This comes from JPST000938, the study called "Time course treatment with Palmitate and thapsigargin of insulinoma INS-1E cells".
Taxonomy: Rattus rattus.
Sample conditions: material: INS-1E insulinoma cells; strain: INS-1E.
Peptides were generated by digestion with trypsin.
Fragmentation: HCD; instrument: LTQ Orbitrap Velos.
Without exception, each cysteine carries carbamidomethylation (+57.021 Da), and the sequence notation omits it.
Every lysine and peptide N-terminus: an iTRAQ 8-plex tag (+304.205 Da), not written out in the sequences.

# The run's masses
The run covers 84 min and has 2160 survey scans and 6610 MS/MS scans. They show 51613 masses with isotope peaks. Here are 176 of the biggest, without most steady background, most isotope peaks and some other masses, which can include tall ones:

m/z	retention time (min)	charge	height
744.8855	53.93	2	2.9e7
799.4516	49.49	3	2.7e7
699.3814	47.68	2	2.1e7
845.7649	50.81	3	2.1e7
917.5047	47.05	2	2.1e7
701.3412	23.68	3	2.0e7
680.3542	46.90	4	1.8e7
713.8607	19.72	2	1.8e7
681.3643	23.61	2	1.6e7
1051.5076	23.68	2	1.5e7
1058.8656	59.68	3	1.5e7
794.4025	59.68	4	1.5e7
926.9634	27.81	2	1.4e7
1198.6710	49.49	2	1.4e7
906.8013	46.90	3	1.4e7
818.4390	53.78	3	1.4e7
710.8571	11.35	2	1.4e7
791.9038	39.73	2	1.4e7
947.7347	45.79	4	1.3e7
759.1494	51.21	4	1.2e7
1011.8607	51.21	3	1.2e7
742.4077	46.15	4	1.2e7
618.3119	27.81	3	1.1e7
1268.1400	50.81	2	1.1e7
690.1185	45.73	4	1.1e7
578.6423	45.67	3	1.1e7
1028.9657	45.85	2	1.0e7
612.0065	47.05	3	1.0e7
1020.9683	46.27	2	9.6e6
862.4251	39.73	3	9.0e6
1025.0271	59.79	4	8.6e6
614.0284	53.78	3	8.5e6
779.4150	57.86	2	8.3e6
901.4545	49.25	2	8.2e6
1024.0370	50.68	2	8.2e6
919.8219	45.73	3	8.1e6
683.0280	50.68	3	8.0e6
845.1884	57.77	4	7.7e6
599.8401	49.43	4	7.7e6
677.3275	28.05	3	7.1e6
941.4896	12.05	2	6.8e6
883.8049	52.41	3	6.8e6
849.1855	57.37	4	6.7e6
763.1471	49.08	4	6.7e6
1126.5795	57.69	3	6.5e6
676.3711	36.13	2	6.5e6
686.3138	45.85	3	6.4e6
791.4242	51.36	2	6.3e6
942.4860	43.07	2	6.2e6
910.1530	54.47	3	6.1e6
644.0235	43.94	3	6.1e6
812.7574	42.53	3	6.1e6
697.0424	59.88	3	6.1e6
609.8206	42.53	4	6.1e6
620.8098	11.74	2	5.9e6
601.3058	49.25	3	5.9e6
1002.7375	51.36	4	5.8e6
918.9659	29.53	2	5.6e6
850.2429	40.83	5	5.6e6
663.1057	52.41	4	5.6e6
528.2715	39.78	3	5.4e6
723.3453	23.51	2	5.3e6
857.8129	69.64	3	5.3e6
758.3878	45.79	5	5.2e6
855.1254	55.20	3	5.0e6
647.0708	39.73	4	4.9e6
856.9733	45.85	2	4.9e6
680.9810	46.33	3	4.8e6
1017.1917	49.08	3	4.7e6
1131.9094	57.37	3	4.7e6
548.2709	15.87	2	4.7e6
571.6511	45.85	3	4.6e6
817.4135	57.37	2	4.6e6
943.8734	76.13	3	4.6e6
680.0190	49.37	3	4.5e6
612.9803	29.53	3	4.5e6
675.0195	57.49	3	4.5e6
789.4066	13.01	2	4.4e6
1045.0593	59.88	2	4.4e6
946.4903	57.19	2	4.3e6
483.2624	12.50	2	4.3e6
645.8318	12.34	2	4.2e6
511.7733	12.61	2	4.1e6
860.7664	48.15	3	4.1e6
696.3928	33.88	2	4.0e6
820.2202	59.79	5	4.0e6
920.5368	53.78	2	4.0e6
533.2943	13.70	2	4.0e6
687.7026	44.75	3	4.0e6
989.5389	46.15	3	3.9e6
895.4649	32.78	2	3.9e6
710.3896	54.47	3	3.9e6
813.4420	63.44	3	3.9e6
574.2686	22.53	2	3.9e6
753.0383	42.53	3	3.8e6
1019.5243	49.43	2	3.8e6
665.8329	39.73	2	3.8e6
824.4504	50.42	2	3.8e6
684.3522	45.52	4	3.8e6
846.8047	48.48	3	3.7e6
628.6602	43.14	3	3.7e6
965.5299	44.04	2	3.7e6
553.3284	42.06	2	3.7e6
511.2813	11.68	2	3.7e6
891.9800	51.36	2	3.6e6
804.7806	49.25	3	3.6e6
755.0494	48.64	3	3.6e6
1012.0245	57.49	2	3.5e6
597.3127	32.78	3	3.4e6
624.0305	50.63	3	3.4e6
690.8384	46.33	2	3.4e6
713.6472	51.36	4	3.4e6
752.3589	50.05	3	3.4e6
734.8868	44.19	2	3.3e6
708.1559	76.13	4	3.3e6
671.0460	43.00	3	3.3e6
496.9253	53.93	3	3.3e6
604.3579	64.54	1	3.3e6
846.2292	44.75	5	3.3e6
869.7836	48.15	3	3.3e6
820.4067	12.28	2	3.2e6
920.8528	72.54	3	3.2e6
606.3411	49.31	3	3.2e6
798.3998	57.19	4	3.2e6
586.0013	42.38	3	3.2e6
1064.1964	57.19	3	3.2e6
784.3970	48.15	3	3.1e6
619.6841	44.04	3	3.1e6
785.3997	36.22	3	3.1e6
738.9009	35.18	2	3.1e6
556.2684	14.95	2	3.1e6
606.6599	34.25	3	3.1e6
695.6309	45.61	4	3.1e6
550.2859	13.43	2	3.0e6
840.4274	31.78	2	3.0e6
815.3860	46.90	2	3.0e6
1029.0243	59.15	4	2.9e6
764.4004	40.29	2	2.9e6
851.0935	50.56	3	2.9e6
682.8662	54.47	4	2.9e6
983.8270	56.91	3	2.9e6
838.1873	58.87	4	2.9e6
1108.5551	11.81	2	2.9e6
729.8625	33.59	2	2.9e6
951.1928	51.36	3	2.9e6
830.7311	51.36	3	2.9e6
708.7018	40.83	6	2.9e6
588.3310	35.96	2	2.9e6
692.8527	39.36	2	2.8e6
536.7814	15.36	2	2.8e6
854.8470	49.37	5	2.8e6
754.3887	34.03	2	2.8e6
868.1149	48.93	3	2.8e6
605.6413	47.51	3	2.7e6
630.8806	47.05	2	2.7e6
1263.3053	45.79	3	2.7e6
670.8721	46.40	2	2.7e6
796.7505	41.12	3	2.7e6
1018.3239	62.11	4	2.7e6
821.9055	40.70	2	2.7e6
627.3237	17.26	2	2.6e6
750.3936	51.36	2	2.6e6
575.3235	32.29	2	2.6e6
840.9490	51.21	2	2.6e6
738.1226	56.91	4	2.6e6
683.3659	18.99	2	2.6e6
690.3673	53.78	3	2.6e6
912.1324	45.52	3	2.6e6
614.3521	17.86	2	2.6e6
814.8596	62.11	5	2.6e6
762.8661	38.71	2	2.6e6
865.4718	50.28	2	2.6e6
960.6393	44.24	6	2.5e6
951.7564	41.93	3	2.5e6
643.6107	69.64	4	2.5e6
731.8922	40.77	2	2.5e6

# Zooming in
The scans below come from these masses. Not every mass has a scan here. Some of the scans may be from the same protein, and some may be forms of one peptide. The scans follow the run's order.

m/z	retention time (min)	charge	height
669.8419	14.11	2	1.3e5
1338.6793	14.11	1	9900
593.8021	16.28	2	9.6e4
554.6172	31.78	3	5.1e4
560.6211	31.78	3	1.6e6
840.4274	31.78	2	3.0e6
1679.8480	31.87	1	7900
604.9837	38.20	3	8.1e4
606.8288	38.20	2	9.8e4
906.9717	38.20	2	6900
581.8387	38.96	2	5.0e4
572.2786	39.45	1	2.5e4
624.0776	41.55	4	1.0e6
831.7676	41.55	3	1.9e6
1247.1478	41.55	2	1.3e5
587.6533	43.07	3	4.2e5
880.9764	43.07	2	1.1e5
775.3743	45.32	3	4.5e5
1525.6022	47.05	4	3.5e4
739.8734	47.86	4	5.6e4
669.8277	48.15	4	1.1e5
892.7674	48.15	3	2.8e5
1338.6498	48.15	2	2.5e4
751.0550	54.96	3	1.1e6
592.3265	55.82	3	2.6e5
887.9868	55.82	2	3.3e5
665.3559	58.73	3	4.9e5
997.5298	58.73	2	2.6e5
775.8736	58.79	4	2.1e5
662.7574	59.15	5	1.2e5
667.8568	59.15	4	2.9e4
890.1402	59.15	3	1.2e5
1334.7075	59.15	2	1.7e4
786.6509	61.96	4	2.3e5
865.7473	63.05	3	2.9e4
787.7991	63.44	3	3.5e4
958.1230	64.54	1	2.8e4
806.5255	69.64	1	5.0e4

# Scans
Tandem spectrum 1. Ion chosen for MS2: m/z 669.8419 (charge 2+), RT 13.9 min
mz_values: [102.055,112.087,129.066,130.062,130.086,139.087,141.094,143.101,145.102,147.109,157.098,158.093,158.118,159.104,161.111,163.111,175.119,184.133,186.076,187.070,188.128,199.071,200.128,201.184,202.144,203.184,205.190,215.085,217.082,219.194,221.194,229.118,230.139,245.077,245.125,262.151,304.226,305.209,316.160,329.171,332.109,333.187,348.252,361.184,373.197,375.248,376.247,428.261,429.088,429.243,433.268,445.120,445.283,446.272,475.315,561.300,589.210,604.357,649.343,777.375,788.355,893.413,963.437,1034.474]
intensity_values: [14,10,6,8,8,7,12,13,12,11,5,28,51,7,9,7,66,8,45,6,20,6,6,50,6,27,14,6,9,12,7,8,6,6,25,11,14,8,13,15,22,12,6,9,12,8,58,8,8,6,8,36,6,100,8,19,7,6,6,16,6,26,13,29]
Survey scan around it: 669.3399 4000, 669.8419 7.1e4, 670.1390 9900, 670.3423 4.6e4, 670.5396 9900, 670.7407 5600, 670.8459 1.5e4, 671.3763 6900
Sequence: AGESEDLASR
Reliability: near certain, 99%
Peak identities: 446.272: y4 | 175.119: y1 | 376.247: b1 | 158.093: y1-NH3 | 893.413: b6 | 245.125: y2-NH3 | 332.109: internal-SED | 561.300: y5 | 777.375: y7 | 102.055: imm E | 963.437: y9 | 316.160: y3-NH3 | 333.187: y3 | 262.151: y2 | 112.087: imm R-NH3 | 217.082: internal-ES | 305.209: intact tag | 433.268: b2 | 229.118: internal-DL | 428.261: y4-H2O | 429.243: y4-NH3 | 348.252: a1 | 199.071: internal-ES-H2O | 187.070: internal-GE | 245.077: internal-ED | 649.343: b4

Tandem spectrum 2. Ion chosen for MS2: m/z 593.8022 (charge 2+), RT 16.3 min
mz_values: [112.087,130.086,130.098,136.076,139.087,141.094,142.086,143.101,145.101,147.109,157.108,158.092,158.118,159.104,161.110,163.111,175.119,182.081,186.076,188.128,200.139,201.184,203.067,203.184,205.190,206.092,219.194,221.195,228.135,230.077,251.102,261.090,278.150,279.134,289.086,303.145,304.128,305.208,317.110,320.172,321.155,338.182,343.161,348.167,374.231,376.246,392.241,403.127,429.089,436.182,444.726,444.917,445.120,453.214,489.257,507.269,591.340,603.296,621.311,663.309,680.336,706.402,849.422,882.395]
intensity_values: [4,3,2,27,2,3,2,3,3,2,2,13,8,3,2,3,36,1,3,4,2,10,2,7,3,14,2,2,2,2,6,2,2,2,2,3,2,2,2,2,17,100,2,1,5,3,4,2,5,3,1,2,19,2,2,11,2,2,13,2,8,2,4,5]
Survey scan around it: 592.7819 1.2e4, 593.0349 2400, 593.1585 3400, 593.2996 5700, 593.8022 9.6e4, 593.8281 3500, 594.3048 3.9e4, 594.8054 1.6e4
Sequence: SDNLDYR
Reliability: near certain, 99%
Peak identities: 338.182: y2 | 175.119: y1 | 136.076: imm Y | 321.155: y2-NH3 | 621.311: b3 | 158.092: y1-NH3 | 507.269: b2 | 680.336: y5 | 392.241: b1 | 849.422: b5 | 112.087: imm R-NH3 | 436.182: y3-NH3 | 228.135: internal-NL | 200.139: internal-NL-CO | 343.161: internal-DNL | 157.108: y1-H2O | 320.172: y2-H2O | 230.077: internal-DN | 489.257: b2-H2O | 663.309: y5-NH3 | 603.296: b3-H2O | 453.214: y3 | 305.208: intact tag

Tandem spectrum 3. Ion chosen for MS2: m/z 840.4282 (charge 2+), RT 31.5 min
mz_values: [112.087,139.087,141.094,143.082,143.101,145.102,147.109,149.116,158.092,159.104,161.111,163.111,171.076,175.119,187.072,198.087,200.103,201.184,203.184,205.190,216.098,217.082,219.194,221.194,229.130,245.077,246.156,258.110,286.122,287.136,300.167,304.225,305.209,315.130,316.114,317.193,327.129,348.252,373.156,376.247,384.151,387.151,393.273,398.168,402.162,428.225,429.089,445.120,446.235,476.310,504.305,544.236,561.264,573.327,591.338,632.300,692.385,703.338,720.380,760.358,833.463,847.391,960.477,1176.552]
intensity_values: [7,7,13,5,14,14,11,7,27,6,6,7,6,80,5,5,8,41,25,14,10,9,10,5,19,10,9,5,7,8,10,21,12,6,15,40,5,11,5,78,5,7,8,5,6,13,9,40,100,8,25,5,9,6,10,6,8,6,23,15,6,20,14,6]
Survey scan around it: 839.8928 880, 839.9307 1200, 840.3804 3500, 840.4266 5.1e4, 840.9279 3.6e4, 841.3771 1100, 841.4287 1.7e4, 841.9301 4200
Sequence: AQSELSGAADEAAR
Reliability: near certain, 99%
Peak identities: 446.235: y4 | 175.119: y1 | 376.247: b1 | 317.193: y3 | 158.092: y1-NH3 | 504.305: b2 | 720.380: b4 | 847.391: y9 | 229.130: y2-NH3 | 760.358: y8 | 316.114: internal-ADE | 960.477: y10 | 428.225: y4-H2O | 305.209: intact tag | 348.252: a1 | 245.077: internal-DE | 591.338: b3 | 300.167: y3-NH3 | 216.098: internal-QS | 246.156: y2 | 217.082: internal-SE | 561.264: y5 | 200.103: internal-GAA | 476.310: a2 | 287.136: internal-SGAA | 692.385: a4 | 387.151: internal-AADE | 112.087: imm R-NH3 | 573.327: b3-H2O | 1176.552: y12 | 632.300: y6 | 703.338: y7 | 833.463: b5 | 315.130: internal-GAAD | 544.236: y5-NH3 | 143.082: internal-AA | 187.072: internal-AD | 198.087: internal-QS-H2O | 258.110: internal-AAD

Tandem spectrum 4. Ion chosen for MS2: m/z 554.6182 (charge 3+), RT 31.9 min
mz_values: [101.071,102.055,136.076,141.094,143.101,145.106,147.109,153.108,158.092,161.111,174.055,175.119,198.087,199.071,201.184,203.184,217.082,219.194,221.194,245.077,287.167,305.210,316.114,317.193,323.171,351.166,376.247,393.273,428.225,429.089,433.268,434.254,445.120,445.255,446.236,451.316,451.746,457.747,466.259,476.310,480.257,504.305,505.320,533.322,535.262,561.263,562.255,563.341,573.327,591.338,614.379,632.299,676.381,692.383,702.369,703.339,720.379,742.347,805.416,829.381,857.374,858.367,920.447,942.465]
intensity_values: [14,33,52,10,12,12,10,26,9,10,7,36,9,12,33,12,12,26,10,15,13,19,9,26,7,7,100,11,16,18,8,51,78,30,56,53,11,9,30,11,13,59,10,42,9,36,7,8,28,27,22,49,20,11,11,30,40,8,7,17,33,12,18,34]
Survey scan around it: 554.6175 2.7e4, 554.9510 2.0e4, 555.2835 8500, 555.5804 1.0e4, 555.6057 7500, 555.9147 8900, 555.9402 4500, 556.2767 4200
Against scan 3, this peptide measures about 18.01 Da lighter. Recurring here: that scan's b3, b4, y1, y3, y4, y5, y6 and y7. Shifted by that mass: scan 3's y9 to 829.381, y10 to 942.465.
Sequence: AQSELS[Dehydrated]GAADEAAR
Reliability: very likely, 85%
Peak identities: 376.247: b1 | 504.305: b2 | 446.236: y4 | 632.299: y6 | 720.379: b4 | 175.119: y1 | 561.263: y5 | 942.465: y10 | 102.055: imm E | 703.339: y7 | 573.327: b3-H2O | 591.338: b3 | 317.193: y3 | 305.210: intact tag | 829.381: y9 | 428.225: y4-H2O | 245.077: internal-DE | 101.071: imm Q | 199.071: internal-SE-H2O | 217.082: internal-SE | 702.369: b4-H2O | 476.310: a2 | 692.383: a4 | 198.087: internal-S[Dehydrated]GA | 158.092: y1-NH3 | 316.114: internal-ADE | 742.347: y8-H2O | 563.341: a3

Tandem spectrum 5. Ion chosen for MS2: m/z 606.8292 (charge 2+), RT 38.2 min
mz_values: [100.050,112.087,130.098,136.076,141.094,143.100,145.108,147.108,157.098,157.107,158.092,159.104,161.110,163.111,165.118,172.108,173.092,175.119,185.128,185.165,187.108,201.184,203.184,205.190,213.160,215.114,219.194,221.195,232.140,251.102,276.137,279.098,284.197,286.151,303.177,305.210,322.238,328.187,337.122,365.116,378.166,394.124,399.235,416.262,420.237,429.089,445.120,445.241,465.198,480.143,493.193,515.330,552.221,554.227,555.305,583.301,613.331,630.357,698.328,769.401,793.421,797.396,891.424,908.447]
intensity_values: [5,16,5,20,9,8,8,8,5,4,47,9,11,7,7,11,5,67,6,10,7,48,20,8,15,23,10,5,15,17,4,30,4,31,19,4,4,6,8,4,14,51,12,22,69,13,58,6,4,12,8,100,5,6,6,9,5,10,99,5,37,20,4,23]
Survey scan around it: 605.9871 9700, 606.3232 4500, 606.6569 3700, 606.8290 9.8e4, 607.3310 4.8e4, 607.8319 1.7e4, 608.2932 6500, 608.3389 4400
Sequence: DYDVLAGR
Reliability: near certain, 99%
Peak identities: 515.330: y5 | 698.328: b3 | 420.237: b1 | 175.119: y1 | 158.092: y1-NH3 | 793.421: y7 | 286.151: y3-NH3 | 279.098: internal-YD | 215.114: y2-NH3 | 416.262: y4 | 797.396: b4 | 136.076: imm Y | 303.177: y3 | 251.102: internal-YD-CO | 112.087: imm R-NH3 | 232.140: y2 | 213.160: internal-VL | 378.166: internal-YDV | 399.235: y4-NH3 | 630.357: y6 | 185.165: internal-VL-CO | 583.301: b2 | 185.128: internal-LA | 555.305: a2 | 328.187: internal-DVL | 769.401: a4 | 613.331: y6-NH3 | 305.210: intact tag | 157.107: y1-H2O | 284.197: internal-VLA

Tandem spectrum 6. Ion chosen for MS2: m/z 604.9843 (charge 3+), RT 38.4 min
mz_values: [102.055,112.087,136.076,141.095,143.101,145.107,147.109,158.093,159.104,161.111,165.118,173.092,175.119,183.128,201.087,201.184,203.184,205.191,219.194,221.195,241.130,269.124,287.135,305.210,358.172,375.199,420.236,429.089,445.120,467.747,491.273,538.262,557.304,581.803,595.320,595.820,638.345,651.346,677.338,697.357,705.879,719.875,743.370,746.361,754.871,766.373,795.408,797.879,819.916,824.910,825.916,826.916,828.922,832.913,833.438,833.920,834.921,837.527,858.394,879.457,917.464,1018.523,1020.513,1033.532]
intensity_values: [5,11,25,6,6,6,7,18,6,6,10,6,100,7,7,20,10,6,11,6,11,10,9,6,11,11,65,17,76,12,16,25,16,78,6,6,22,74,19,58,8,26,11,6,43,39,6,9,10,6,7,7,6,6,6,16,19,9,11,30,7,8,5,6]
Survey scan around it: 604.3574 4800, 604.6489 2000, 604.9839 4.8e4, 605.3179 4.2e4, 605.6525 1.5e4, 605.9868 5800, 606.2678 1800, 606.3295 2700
Sequence: DADATRIDIYAER
Reliability: near certain, 99%
Peak identities: 175.119: y1 | 581.803: b8++ | 651.346: y5 | 420.236: b1 | 697.357: y12++ | 766.373: y6 | 879.457: y7 | 719.875: b10++ | 538.262: y4 | 136.076: imm Y | 638.345: b9++ | 677.338: b4 | 158.093: y1-NH3 | 491.273: b2 | 467.747: b6++ | 375.199: y3 | 358.172: y3-NH3 | 112.087: imm R-NH3 | 819.916: b12++ | 287.135: y2-NH3 | 1018.523: y8-NH3 | 917.464: b6-NH3 | 201.087: internal-AE | 173.092: internal-AT | 305.210: intact tag | 595.820: y10-H2O++ M+1 | 595.320: y10-H2O++ | 102.055: imm E

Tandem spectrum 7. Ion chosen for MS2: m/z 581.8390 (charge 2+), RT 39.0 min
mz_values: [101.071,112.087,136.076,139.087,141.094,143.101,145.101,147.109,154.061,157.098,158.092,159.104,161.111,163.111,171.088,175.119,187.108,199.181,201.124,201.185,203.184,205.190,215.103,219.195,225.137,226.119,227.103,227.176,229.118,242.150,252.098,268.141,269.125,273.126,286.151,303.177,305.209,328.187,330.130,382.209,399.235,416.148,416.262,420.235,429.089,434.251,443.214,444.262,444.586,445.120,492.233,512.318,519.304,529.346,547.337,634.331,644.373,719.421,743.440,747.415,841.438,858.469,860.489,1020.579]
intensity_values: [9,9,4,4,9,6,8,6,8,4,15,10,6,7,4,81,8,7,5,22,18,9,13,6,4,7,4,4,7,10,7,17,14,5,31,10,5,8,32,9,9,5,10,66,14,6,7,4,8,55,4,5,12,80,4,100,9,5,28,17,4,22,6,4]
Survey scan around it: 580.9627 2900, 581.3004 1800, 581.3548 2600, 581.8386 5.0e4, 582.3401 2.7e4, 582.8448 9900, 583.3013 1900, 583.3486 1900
Sequence: DVDLLQR
Reliability: near certain, 99%
Peak identities: 634.331: b3 | 175.119: y1 | 529.346: y4 | 420.235: b1 | 286.151: y2-NH3 | 743.440: y6 | 747.415: b4 | 158.092: y1-NH3 | 215.103: internal-VD | 519.304: b2 | 303.177: y2 | 242.150: internal-LQ | 416.262: y3 | 112.087: imm R-NH3 | 399.235: y3-NH3 | 101.071: imm Q | 644.373: y5 | 328.187: internal-VDL | 187.108: internal-VD-CO | 199.181: internal-LL-CO | 229.118: internal-DL | 860.489: b5 | 512.318: y4-NH3 | 719.421: a4 | 305.209: intact tag | 201.124: internal-DL-CO | 227.176: internal-LL

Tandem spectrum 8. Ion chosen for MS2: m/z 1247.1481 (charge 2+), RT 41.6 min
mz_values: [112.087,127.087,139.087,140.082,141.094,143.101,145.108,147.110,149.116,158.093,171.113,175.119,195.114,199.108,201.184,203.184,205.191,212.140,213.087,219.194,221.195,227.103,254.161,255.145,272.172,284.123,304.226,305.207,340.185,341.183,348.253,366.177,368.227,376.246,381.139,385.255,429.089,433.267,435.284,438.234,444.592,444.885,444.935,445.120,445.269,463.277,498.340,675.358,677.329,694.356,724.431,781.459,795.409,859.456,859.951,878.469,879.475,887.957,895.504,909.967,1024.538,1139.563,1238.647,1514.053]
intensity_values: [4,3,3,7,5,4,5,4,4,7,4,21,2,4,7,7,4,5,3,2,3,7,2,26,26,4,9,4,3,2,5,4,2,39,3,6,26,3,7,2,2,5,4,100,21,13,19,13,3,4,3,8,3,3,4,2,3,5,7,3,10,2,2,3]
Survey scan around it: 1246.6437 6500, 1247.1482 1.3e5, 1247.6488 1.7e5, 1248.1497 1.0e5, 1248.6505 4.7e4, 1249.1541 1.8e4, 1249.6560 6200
Sequence: ASPDTPPERVDENGPELLPR
Reliability: near certain, 99%
Peak identities: 376.246: b1 | 255.145: y2-NH3 | 272.172: y2 | 175.119: y1 | 445.269: b2-H2O | 498.340: y4 | 675.358: b4 | 463.277: b2 | 1024.538: y9 | 781.459: y7 | 227.103: internal-PE | 435.284: a2 | 895.504: y8 | 158.093: y1-NH3 | 385.255: y3 | 348.253: a1 | 112.087: imm R-NH3 | 199.108: internal-TP | 284.123: internal-GPE | 305.207: intact tag | 859.951: y15++ M+1 | 694.356: internal-PPERVD | 171.113: internal-TP-CO | 909.967: y16++ | 724.431: y6 | 213.087: internal-PD | 340.185: internal-PEL | 859.456: y15++ | 254.161: y2-H2O | 1139.563: y10 | 878.469: y8-NH3 | 195.114: internal-PP | 1238.647: y11 | 368.227: y3-NH3

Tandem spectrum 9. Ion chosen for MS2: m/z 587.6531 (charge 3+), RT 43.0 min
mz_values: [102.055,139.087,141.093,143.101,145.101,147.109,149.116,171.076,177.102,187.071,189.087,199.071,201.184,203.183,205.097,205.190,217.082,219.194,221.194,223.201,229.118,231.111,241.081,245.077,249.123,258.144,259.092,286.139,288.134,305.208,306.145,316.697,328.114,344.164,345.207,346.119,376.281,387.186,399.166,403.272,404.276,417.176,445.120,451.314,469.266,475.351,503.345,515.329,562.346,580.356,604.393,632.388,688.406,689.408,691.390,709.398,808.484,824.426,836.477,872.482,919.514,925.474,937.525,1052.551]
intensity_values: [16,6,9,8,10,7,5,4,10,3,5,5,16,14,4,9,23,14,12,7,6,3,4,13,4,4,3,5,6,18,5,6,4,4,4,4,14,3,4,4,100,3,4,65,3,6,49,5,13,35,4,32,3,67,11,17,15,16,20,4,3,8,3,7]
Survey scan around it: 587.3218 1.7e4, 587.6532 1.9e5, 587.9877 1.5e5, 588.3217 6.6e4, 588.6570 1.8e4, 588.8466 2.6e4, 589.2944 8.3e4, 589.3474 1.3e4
Sequence: VVEGFTDEEK
Reliability: near certain, 99%
Peak identities: 404.276: b1 | 689.408: b4 | 451.314: y1 | 503.345: b2 | 580.356: y2 | 632.388: b3 | 217.082: internal-TD | 836.477: b5 | 305.208: intact tag | 709.398: y3 | 102.055: imm E | 824.426: y4 | 808.484: a5 | 376.281: a1 | 562.346: y2-H2O | 245.077: internal-DE | 691.390: y3-H2O | 177.102: internal-GF-CO | 925.474: y5 | 1052.551: b7 | 229.118: internal-VE | 475.351: a2 | 288.134: internal-GFT-H2O | 189.087: internal-TD-CO | 199.071: internal-TD-H2O | 306.145: internal-GFT | 286.139: internal-VEG | 205.097: internal-GF | 249.123: internal-FT | 241.081: internal-EE-H2O | 604.393: a3 | 346.119: internal-TDE | 328.114: internal-TDE-H2O | 259.092: internal-EE | 231.111: internal-FT-H2O | 937.525: b6 | 187.071: internal-EG | 919.514: b6-H2O

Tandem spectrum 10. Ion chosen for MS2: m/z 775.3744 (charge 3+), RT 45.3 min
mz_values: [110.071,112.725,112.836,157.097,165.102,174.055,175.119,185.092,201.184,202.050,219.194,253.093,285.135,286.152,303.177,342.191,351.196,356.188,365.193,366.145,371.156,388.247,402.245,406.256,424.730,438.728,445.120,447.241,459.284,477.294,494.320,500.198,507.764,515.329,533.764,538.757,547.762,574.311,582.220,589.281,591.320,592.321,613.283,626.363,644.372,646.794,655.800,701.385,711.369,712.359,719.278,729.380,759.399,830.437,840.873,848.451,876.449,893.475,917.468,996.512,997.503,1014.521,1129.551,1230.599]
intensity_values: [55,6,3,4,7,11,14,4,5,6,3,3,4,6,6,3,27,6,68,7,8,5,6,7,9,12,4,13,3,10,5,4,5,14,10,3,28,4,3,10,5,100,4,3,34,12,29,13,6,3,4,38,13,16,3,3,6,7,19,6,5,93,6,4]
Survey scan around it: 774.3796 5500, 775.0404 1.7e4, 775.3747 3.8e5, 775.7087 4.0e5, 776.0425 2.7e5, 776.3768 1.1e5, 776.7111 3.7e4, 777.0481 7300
Sequence: TADHYW[Oxidation]TDPSADELVQR
Reliability: likely, 75%
Peak identities: 592.321: b3 | 1014.521: y9 | 365.193: b4++ | 110.071: imm H | 729.380: b4 | 644.372: y5 | 655.800: b8++ | 547.762: b6++ | 917.468: y8 | 830.437: y7 | 175.119: y1 | 515.329: y4 | 759.399: y6 | 701.385: a4 | 646.794: b8-H2O++ | 589.281: b7-H2O++ | 477.294: b2 | 371.156: internal-DPSA | 366.145: internal-YW[Oxidation] | 406.256: b1 | 303.177: y2 | 286.152: y2-NH3 | 711.369: b4-H2O | 1129.551: y10 | 356.188: b4-H2O++ | 402.245: y3 | 996.512: y9-H2O | 507.764: y9++ | 997.503: y9-NH3 | 185.092: internal-PS | 613.283: internal-PSADEL | 500.198: internal-PSADE | 157.097: internal-PS-CO | 574.311: b3-H2O | 1230.599: y11 | 626.363: y5-H2O | 253.093: internal-DH | 840.873: b12++ | 582.220: internal-YW[Oxidation]TD | 538.757: b6-H2O++ | 459.284: b2-H2O

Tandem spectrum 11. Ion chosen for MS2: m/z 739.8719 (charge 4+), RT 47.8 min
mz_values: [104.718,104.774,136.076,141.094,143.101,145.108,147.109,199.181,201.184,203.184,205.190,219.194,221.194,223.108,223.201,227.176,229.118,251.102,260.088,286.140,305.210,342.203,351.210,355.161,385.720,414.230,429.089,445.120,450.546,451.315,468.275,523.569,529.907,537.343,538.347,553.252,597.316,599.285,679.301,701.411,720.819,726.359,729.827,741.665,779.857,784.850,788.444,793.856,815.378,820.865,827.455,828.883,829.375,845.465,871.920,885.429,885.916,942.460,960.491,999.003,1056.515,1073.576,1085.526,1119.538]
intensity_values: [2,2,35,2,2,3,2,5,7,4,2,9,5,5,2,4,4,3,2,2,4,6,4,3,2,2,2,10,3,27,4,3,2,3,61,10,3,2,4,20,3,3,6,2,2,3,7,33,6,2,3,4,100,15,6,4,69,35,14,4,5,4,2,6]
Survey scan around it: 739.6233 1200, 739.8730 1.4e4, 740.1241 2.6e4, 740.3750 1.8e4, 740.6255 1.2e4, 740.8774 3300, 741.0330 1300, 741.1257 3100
Sequence: YEEAERDCTQAILLDGSYSK
Reliability: near certain, 99%
Peak identities: 829.375: b11++ | 885.916: b12++ | 538.347: y2 | 136.076: imm Y | 942.460: b13++ | 793.856: b10++ | 451.315: y1 | 701.411: y3 | 845.465: y5 | 960.491: y6 | 788.444: y4 | 729.827: b9++ | 342.203: y3-H2O++ | 1119.538: b17-H2O++ | 199.181: internal-IL-CO | 223.108: internal-SY-CO | 1056.515: b15++ | 227.176: internal-IL | 468.275: b1 | 999.003: b14++ | 1073.576: y7 | 679.301: b8++ | 229.118: internal-LD | 305.210: intact tag | 351.210: y3++ | 720.819: b9-H2O++ | 251.102: internal-SY | 827.455: y5-H2O | 726.359: b3 | 597.316: b2 | 784.850: b10-H2O++ | 820.865: b11-NH3++ | 286.140: internal-LDG | 260.088: internal-DGS | 599.285: b7++ | 414.230: y5-H2O++ | 385.720: y4-H2O++

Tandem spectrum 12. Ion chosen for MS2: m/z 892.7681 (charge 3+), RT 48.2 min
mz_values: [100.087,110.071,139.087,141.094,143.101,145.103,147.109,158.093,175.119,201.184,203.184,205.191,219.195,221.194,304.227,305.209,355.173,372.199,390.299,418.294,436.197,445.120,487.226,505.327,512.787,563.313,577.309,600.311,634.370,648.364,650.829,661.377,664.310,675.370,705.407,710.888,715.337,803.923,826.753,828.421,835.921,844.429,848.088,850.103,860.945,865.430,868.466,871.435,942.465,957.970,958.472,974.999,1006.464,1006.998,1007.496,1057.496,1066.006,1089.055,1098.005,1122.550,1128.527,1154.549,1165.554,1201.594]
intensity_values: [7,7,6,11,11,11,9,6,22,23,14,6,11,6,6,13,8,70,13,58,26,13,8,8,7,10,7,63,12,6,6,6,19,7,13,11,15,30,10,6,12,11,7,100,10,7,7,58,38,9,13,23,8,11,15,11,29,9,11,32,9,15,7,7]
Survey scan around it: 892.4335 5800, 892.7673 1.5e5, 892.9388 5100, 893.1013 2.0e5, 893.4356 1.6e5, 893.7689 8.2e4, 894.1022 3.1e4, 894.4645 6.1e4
Sequence: ISEAYREM[Oxidation]LAADNLDIDNM[Oxidation]R
Reliability: near certain, 99%
Peak identities: 372.199: y3-CH4SO | 600.311: y5-CH4SO | 871.435: parent-CH4SO+++ | 418.294: b1 | 942.465: y8-CH4SO | 436.197: y3 | 175.119: y1 | 664.310: y5 | 1007.496: b15++ M+1 | 715.337: y6-CH4SO | 305.209: intact tag | 705.407: b4 | 390.299: a1 | 634.370: b3 | 835.921: b12++ | 1057.496: y9-CH4SO | 1006.998: b15++ | 1128.527: y10-CH4SO | 505.327: b2 | 1006.464: y8 | 487.226: y4-CH4SO | 868.466: b5 | 512.787: b6++ | 577.309: b7++ | 828.421: y7-CH4SO | 650.829: b8++ | 158.093: y1-NH3

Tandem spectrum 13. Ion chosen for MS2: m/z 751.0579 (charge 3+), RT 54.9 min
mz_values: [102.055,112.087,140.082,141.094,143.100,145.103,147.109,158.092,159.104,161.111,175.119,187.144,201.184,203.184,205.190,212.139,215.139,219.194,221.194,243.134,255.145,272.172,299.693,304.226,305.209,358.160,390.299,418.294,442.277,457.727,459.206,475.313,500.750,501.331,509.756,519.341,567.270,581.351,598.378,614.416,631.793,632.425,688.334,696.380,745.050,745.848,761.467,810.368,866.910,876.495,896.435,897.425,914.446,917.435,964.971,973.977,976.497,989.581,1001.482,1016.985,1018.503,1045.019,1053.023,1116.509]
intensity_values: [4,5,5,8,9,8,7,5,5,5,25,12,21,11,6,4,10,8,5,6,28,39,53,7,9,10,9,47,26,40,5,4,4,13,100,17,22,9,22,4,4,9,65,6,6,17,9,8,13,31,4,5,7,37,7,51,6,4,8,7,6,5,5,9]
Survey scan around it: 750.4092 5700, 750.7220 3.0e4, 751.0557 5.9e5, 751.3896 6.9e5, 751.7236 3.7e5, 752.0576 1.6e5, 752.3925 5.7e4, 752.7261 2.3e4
Sequence: no reliable match

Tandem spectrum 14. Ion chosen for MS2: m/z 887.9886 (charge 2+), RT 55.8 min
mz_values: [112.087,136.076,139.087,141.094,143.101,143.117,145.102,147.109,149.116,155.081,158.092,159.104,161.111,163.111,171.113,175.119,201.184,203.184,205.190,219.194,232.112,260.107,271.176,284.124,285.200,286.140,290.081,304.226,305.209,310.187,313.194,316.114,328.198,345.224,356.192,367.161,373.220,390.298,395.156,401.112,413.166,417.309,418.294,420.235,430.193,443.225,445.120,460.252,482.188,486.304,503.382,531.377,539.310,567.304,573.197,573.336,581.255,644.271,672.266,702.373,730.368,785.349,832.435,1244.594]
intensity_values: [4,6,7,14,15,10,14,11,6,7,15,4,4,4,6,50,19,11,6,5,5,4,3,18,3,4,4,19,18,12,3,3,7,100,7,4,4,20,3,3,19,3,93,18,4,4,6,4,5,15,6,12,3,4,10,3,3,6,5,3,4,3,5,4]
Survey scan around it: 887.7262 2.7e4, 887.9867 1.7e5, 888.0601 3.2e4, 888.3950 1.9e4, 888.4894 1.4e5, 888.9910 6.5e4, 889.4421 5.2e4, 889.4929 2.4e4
Sequence: LLPGEECVLDGLR
Reliability: near certain, 99%
Peak identities: 345.224: y3 | 418.294: b1 | 175.119: y1 | 390.298: a1 | 413.166: internal-PGEE | 284.124: internal-PGE | 305.209: intact tag | 158.092: y1-NH3 | 531.377: b2 | 573.197: internal-PGEEC | 143.117: internal-GL-CO | 328.198: y3-NH3 | 155.081: internal-PG | 503.382: a2 | 171.113: internal-GL | 832.435: y7 | 672.266: internal-PGEECV | 232.112: internal-CV-CO | 290.081: internal-EC | 1244.594: y11 | 112.087: imm R-NH3 | 260.107: internal-CV | 286.140: internal-LDG | 460.252: y4 | 443.225: y4-NH3 | 271.176: y2-NH3 | 573.336: y5 | 316.114: internal-GEE

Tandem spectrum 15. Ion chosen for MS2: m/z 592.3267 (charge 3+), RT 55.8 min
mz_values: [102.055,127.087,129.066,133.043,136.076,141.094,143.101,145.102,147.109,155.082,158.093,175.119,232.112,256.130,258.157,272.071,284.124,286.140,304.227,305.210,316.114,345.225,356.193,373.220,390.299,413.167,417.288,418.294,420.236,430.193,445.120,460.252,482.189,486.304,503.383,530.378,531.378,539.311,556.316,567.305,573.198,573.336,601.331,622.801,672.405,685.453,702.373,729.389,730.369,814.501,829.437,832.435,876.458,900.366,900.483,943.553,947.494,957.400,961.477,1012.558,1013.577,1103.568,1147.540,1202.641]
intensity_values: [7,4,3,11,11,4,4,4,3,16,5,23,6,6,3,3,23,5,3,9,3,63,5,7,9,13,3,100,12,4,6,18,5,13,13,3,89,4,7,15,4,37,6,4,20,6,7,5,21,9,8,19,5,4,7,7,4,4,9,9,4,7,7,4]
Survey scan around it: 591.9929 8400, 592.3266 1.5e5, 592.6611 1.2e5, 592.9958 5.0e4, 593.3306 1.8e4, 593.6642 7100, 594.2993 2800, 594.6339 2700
The same neutral mass as scan 14, in a different charge state and at about the same time. The peaks in common include that scan's b1, b2, y1, y3, y4, y5 and y7.
Sequence: LLPGEECVLDGLR
Reliability: near certain, 99%
Peak identities: 418.294: b1 | 531.378: b2 | 345.225: y3 | 573.336: y5 | 284.124: internal-PGE | 175.119: y1 | 672.405: y6 | 832.435: y7 | 460.252: y4 | 155.082: internal-PG | 413.167: internal-PGEE | 503.383: a2 | 133.043: imm C(cam) | 390.299: a1 | 814.501: b5 | 961.477: y8 | 305.210: intact tag | 102.055: imm E | 1147.540: y10 | 1103.568: b7 | 685.453: b4 | 158.093: y1-NH3 | 286.140: internal-LDG | 573.198: internal-PGEEC | 1202.641: b8 | 127.087: internal-PG-CO | 622.801: y11++ | 316.114: internal-GEE
Apparently also in the isolation window: DFYVAFQDLPTR [z=3] - 373.220: y3 | 486.304: y4 | 567.305: b2 | 601.331: y5 | 729.389: y6 | 730.369: b3 | 829.437: b4 | 876.458: y7 | 900.483: b5 | 947.494: y8

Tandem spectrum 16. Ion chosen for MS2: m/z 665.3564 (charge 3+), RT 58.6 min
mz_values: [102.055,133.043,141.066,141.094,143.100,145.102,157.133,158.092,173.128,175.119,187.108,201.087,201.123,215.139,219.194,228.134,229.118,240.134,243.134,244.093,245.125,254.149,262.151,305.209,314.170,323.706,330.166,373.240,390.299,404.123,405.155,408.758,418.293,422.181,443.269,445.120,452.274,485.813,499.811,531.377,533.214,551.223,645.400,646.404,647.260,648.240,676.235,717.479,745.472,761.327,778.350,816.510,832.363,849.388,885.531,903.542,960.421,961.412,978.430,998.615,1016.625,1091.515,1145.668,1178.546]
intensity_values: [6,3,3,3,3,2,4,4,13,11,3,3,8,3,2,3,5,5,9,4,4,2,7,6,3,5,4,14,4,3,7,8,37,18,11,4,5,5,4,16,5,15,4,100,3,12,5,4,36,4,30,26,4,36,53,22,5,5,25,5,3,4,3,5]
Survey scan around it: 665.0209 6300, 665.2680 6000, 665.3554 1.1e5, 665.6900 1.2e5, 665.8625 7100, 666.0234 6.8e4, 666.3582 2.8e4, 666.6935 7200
Sequence: ILDVASLEALNECSR
Reliability: near certain, 99%
Peak identities: 646.404: b3 | 885.531: b6-H2O | 418.293: b1 | 849.388: y7 | 745.472: b4 | 778.350: y6 | 816.510: b5 | 978.430: y8 | 903.542: b6 | 422.181: y3 | 531.377: b2 | 551.223: y4 | 173.128: internal-SL-CO | 648.240: y5-NH3 | 175.119: y1 | 243.134: internal-LE | 201.123: internal-SL | 405.155: y3-NH3 | 262.151: y2 | 305.209: intact tag | 102.055: imm E | 961.412: y8-NH3 | 998.615: b7-H2O | 960.421: y8-H2O | 1178.546: y10 | 229.118: internal-LD | 533.214: y4-H2O | 832.363: y7-NH3 | 330.166: internal-SLE | 761.327: y6-NH3 | 244.093: internal-NE | 1091.515: y9 | 390.299: a1 | 158.092: y1-NH3 | 717.479: a4 | 245.125: y2-NH3 | 404.123: internal-NEC | 1145.668: b8 | 133.043: imm C(cam) | 215.139: internal-LE-CO | 1016.625: b7 | 201.087: internal-EA | 647.260: y5-H2O | 228.134: internal-LN | 314.170: internal-LEA

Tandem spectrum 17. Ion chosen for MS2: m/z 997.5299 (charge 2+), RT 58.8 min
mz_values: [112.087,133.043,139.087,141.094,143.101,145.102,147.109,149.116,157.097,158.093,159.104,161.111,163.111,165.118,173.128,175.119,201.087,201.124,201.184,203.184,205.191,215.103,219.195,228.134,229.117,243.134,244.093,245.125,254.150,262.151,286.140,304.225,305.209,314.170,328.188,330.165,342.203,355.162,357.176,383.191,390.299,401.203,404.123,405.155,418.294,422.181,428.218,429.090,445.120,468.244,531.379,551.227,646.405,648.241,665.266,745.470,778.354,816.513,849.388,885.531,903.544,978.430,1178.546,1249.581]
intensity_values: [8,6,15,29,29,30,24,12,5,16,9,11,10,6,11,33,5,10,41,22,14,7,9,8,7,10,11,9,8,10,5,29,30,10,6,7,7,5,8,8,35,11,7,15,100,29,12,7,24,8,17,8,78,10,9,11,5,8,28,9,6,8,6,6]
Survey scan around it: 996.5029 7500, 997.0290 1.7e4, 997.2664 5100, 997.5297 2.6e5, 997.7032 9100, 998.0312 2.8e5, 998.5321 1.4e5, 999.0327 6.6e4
The same neutral mass as scan 16, at another charge and at about the same time. The peaks in common include that scan's y1, y2, y3, y4, y6, y7, y8 and y10.
Sequence: ILDVASLEALNECSR
Reliability: near certain, 99%
Peak identities: 418.294: b1 | 646.405: b3 | 390.299: a1 | 175.119: y1 | 305.209: intact tag | 422.181: y3 | 849.388: y7 | 531.379: b2 | 158.093: y1-NH3 | 405.155: y3-NH3 | 428.218: internal-EALN | 244.093: internal-NE | 745.470: b4 | 401.203: internal-ASLE | 173.128: internal-SL-CO | 648.241: y5-NH3 | 262.151: y2 | 314.170: internal-LEA | 201.124: internal-SL | 243.134: internal-LE | 665.266: y5 | 885.531: b6-H2O | 245.125: y2-NH3 | 551.227: y4 | 816.513: b5 | 357.176: internal-LNE | 112.087: imm R-NH3 | 228.134: internal-LN | 978.430: y8 | 330.165: internal-SLE | 215.103: internal-DV | 404.123: internal-NEC | 229.117: internal-LD | 133.043: imm C(cam) | 903.544: b6 | 328.188: internal-LDV | 1178.546: y10 | 1249.581: y11 | 201.087: internal-EA | 778.354: y6 | 286.140: internal-DVA

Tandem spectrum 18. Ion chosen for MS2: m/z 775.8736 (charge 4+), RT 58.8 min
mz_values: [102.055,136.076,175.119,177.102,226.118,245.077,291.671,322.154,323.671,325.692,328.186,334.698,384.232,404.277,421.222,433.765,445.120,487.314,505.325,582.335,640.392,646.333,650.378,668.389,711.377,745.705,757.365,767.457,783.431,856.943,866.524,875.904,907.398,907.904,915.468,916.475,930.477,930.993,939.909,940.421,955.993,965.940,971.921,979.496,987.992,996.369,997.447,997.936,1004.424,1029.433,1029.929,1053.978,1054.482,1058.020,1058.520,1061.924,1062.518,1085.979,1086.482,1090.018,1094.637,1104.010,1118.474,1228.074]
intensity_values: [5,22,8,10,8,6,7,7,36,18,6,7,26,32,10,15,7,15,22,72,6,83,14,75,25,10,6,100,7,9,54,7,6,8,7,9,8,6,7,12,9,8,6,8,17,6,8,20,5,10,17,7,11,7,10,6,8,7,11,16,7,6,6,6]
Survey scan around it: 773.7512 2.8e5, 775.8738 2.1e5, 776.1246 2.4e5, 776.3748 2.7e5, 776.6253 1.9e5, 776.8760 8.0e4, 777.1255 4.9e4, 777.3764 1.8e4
Sequence: VTYVVLDEADRMFDM[Dioxidation]GFEPQVM[Oxidation]R
Reliability: likely, 65%
Competing matches: VTYVVLDEADRM[Dioxidation]FDMGFEPQVM[Oxidation]R, long shot, 25%
The fragments leave the site open.
Peak identities (first sequence): 767.457: b4 | 646.333: y5 | 668.389: b3 | 582.335: y5-CH4SO | 866.524: b5 | 323.671: y5++ | 404.277: b1 | 711.377: y6-CH4SO | 136.076: imm Y | 505.325: b2 | 1090.018: b16++ | 487.314: b2-H2O | 650.378: b3-H2O | 421.222: y3 | 175.119: y1 | 226.118: internal-PQ | 783.431: b11++ | 915.468: y8-CH4SO | 291.671: y5-CH4SO++ | 322.154: y2 | 1094.637: b7 | 328.186: internal-VLD | 245.077: internal-DE | 640.392: a3 | 1228.074: b18++ | 757.365: y6-H2O | 102.055: imm E

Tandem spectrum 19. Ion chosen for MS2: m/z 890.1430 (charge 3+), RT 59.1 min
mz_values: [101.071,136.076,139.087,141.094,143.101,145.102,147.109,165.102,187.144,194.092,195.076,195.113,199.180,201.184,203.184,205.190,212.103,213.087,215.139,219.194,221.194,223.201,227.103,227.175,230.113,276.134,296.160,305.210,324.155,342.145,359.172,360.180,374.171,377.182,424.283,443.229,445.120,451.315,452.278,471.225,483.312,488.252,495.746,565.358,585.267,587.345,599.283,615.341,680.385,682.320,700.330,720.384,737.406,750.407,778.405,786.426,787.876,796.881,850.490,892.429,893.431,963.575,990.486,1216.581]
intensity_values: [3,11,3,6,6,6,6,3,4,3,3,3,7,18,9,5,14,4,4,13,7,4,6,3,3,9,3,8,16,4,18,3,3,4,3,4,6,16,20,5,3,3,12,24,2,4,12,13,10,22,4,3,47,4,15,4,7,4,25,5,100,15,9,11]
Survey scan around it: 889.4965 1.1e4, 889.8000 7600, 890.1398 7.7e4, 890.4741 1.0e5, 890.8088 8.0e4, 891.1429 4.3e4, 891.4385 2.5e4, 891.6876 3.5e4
Sequence: FYYDPPEFQTIIIGDNK
Reliability: near certain, 99%
Peak identities: 893.431: b4 | 737.406: y4 | 850.490: y5 | 565.358: y2 | 452.278: b1 | 359.172: internal-FQT-H2O | 324.155: internal-PPE | 451.315: y1 | 778.405: b3 | 963.575: y6 | 212.103: internal-QT-H2O | 615.341: b2 | 599.283: internal-PPEFQ | 1216.581: b7 | 136.076: imm Y | 680.385: y3 | 990.486: b5 | 276.134: internal-FQ | 305.210: intact tag | 199.180: internal-II-CO | 227.103: internal-PE | 471.225: internal-PPEF | 700.330: internal-PPEFQT | 213.087: internal-DP | 215.139: internal-TI | 587.345: a2 | 187.144: internal-TI-CO | 750.407: a3 | 377.182: internal-FQT | 424.283: a1 | 360.180: internal-FQT-H2O M+1 | 230.113: internal-QT | 227.175: internal-II | 195.113: internal-PP | 101.071: imm Q | 720.384: y4-NH3 | 374.171: internal-PEF

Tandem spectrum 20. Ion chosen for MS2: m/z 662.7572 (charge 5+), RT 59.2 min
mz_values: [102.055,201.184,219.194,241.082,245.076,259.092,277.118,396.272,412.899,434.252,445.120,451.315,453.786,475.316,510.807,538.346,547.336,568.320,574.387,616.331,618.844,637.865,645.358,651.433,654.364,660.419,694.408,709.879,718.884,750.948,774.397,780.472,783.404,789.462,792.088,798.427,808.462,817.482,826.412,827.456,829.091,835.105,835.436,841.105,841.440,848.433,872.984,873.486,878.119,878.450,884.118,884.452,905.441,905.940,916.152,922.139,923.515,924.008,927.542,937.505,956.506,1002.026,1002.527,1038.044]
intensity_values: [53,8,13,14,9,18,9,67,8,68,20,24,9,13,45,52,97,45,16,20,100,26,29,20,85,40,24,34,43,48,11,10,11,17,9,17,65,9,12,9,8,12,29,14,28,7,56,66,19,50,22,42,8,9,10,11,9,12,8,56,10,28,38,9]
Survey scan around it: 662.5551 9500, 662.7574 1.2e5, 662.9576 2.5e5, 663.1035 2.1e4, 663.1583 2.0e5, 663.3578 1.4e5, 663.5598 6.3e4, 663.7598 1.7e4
Sequence: EILEESLRLLDEEEATDNDLRAK
Reliability: near certain, 99%
Peak identities: 618.844: y8++ | 547.336: b2 | 654.364: y9++ | 434.252: b1 | 396.272: y4++ | 873.486: b12++ M+1 | 808.462: b11++ | 937.505: b13++ | 872.984: b12++ | 102.055: imm E | 750.948: b10++ | 568.320: y7++ | 510.807: y6++ | 718.884: y10++ | 884.452: y20+++ M+1 | 660.419: b3 | 1002.527: b14++ M+1 | 709.879: y10-H2O++ | 645.358: y9-H2O++ | 841.440: y19+++ M+1 | 1002.026: b14++ | 637.865: b8++ | 694.408: b9++ | 451.315: y1 | 884.118: y20+++ | 259.092: internal-EE | 789.462: b4 | 841.105: y19+++ | 241.082: internal-EE-H2O | 774.397: y11-H2O++ | 783.404: y11++ | 905.940: y13++ M+1 | 453.786: y5++ | 245.076: internal-DE | 412.899: y8+++ | 905.441: y13++

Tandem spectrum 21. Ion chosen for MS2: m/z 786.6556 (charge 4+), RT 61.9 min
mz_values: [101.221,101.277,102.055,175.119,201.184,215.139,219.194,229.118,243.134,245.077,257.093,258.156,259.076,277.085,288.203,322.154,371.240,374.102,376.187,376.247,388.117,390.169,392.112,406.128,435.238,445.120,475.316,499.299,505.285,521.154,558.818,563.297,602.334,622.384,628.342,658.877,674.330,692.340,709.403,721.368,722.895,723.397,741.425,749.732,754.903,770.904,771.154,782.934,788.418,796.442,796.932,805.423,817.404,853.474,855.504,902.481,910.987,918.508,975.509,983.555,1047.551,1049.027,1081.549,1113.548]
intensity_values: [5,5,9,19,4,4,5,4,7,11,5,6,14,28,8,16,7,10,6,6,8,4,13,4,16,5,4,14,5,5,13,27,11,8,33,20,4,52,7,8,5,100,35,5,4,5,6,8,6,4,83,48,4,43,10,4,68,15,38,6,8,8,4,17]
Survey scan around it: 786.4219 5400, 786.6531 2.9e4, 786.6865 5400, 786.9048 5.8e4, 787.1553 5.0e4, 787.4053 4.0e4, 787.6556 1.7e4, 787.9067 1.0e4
Sequence: AEVNRIESLEFLDEM[Oxidation]ELLEQLM[Oxidation]R
Reliability: near certain, 99%
Peak identities: 723.397: b10++ | 796.932: b11++ | 910.987: b13++ | 692.340: y5 | 805.423: y6 | 853.474: b12++ | 975.509: b14++ | 741.425: y6-CH4SO | 628.342: y5-CH4SO | 277.085: internal-EM[Oxidation] | 563.297: y4 | 658.877: b9++ | 175.119: y1 | 1113.548: b16++ | 322.154: y2 | 435.238: y3 | 918.508: y7 | 259.076: internal-EM[Oxidation]-H2O | 499.299: y4-CH4SO | 558.818: b7++ | 392.112: internal-DEM[Oxidation] | 602.334: b8++ | 245.077: internal-DE | 374.102: internal-DEM[Oxidation]-H2O | 102.055: imm E | 388.117: internal-EM[Oxidation]E-H2O | 1047.551: y8 | 1049.027: b15++ | 371.240: y3-CH4SO | 243.134: internal-IE | 983.555: y8-CH4SO | 376.247: b1 | 258.156: y2-CH4SO | 376.187: internal-FLD | 521.154: internal-DEM[Oxidation]E | 390.169: internal-M[Oxidation]EL | 406.128: internal-EM[Oxidation]E | 229.118: internal-EV | 902.481: b13-NH3++ | 674.330: y5-H2O | 215.139: internal-IE-CO

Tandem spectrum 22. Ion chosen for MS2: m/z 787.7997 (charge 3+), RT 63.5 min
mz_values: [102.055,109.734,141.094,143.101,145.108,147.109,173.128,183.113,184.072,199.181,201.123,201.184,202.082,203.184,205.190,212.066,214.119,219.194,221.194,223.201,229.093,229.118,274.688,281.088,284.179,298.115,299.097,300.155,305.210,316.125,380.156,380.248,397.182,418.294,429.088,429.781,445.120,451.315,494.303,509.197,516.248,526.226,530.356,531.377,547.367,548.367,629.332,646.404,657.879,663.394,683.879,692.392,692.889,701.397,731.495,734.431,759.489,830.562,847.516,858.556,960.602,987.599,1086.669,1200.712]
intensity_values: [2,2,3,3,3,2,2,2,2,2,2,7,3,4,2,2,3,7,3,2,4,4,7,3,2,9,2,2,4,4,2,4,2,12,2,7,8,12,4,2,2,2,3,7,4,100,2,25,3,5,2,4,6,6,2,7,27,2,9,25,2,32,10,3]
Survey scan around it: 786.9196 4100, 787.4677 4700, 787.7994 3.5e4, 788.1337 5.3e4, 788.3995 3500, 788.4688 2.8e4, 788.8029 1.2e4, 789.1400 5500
Sequence: LLDLVEVNNSILADPK
Reliability: near certain, 99%
Peak identities: 548.367: y2 | 987.599: b6 | 759.489: b4 | 858.556: b5 | 646.404: b3 | 451.315: y1 | 418.294: b1 | 1086.669: b7 | 847.516: y5 | 298.115: internal-NNS-H2O | 734.431: y4 | 531.377: b2 | 274.688: y2++ | 663.394: y3 | 229.118: internal-LD | 229.093: internal-NN | 316.125: internal-NNS | 305.210: intact tag | 202.082: internal-NS | 1200.712: b8 | 530.356: y2-H2O | 214.119: internal-VN | 184.072: internal-NS-H2O | 201.123: internal-SI | 960.602: y6 | 102.055: imm E | 731.495: a4 | 300.155: internal-LAD | 173.128: internal-SI-CO | 830.562: a5 | 183.113: internal-SI-H2O

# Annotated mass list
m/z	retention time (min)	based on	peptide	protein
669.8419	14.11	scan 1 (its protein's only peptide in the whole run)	AGESEDLASR	Golga2 (rests on one peptide)
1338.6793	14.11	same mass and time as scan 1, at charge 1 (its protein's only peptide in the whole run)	AGESEDLASR	Golga2 (rests on one peptide)
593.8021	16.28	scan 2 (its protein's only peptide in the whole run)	SDNLDYR	Ophn1 (rests on one peptide)
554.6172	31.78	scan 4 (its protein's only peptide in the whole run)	AQSELS[Dehydrated]GAADEAAR	Atp5f1d (rests on one peptide)
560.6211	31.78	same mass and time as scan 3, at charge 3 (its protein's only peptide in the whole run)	AQSELSGAADEAAR	Atp5f1d (rests on one peptide)
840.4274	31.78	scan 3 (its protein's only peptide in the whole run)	AQSELSGAADEAAR	Atp5f1d (rests on one peptide)
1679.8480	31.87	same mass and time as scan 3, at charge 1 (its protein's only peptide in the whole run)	AQSELSGAADEAAR	Atp5f1d (rests on one peptide)
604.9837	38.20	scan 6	DADATRIDIYAER	Morc2
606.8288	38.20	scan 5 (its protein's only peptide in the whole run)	DYDVLAGR	Tenm2 (rests on one peptide)
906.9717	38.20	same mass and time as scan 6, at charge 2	DADATRIDIYAER	Morc2
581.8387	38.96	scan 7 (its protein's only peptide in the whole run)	DVDLLQR	Sos1 (rests on one peptide)
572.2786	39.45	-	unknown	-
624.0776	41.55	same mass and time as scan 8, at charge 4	ASPDTPPERVDENGPELLPR	Gcn1
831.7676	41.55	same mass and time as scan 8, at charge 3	ASPDTPPERVDENGPELLPR	Gcn1
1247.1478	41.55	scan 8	ASPDTPPERVDENGPELLPR	Gcn1
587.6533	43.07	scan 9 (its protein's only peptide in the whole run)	VVEGFTDEEK	Ube3c (rests on one peptide)
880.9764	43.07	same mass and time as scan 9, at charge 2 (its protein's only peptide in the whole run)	VVEGFTDEEK	Ube3c (rests on one peptide)
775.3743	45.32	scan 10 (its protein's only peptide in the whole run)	TADHYW[Oxidation]TDPSADELVQR (uncertain)	Sgsm2, if the peptide is right (rests on one peptide)
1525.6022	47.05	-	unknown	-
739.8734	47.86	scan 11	YEEAERDCTQAILLDGSYSK	Rpap3
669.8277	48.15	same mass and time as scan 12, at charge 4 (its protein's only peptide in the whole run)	ISEAYREM[Oxidation]LAADNLDIDNM[Oxidation]R	Pus7 (rests on one peptide)
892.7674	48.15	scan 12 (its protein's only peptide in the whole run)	ISEAYREM[Oxidation]LAADNLDIDNM[Oxidation]R	Pus7 (rests on one peptide)
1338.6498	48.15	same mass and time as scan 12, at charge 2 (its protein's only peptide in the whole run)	ISEAYREM[Oxidation]LAADNLDIDNM[Oxidation]R	Pus7 (rests on one peptide)
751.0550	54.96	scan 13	unknown	-
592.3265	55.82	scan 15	LLPGEECVLDGLR	Sbf1
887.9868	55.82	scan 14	LLPGEECVLDGLR	Sbf1
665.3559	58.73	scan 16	ILDVASLEALNECSR	Gcn1
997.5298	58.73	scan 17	ILDVASLEALNECSR	Gcn1
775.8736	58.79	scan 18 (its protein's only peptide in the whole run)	VTYVVLDEADRMFDM[Dioxidation]GFEPQVM[Oxidation]R (site uncertain)	Ddx46 (rests on one peptide)
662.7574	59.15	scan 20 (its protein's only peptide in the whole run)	EILEESLRLLDEEEATDNDLRAK	Pdcd6ip (rests on one peptide)
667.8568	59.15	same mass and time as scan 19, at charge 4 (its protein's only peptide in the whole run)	FYYDPPEFQTIIIGDNK	Hpf1 (rests on one peptide)
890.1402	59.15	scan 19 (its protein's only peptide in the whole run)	FYYDPPEFQTIIIGDNK	Hpf1 (rests on one peptide)
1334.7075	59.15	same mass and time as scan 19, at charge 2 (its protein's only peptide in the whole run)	FYYDPPEFQTIIIGDNK	Hpf1 (rests on one peptide)
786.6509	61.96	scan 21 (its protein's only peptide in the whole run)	AEVNRIESLEFLDEM[Oxidation]ELLEQLM[Oxidation]R	Lcmt1 (rests on one peptide)
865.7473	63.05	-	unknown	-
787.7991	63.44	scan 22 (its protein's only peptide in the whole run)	LLDLVEVNNSILADPK	Mtfmt (rests on one peptide)
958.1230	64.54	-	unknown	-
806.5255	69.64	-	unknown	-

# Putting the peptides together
- Scans 8, 16 and 17: 2 peptides of Stalled ribosome sensor GCN1 (Gcn1, F1LRI5, Rattus norvegicus). These scans cover residues 1018-1037 and 2635-2649 of its 2671 residues.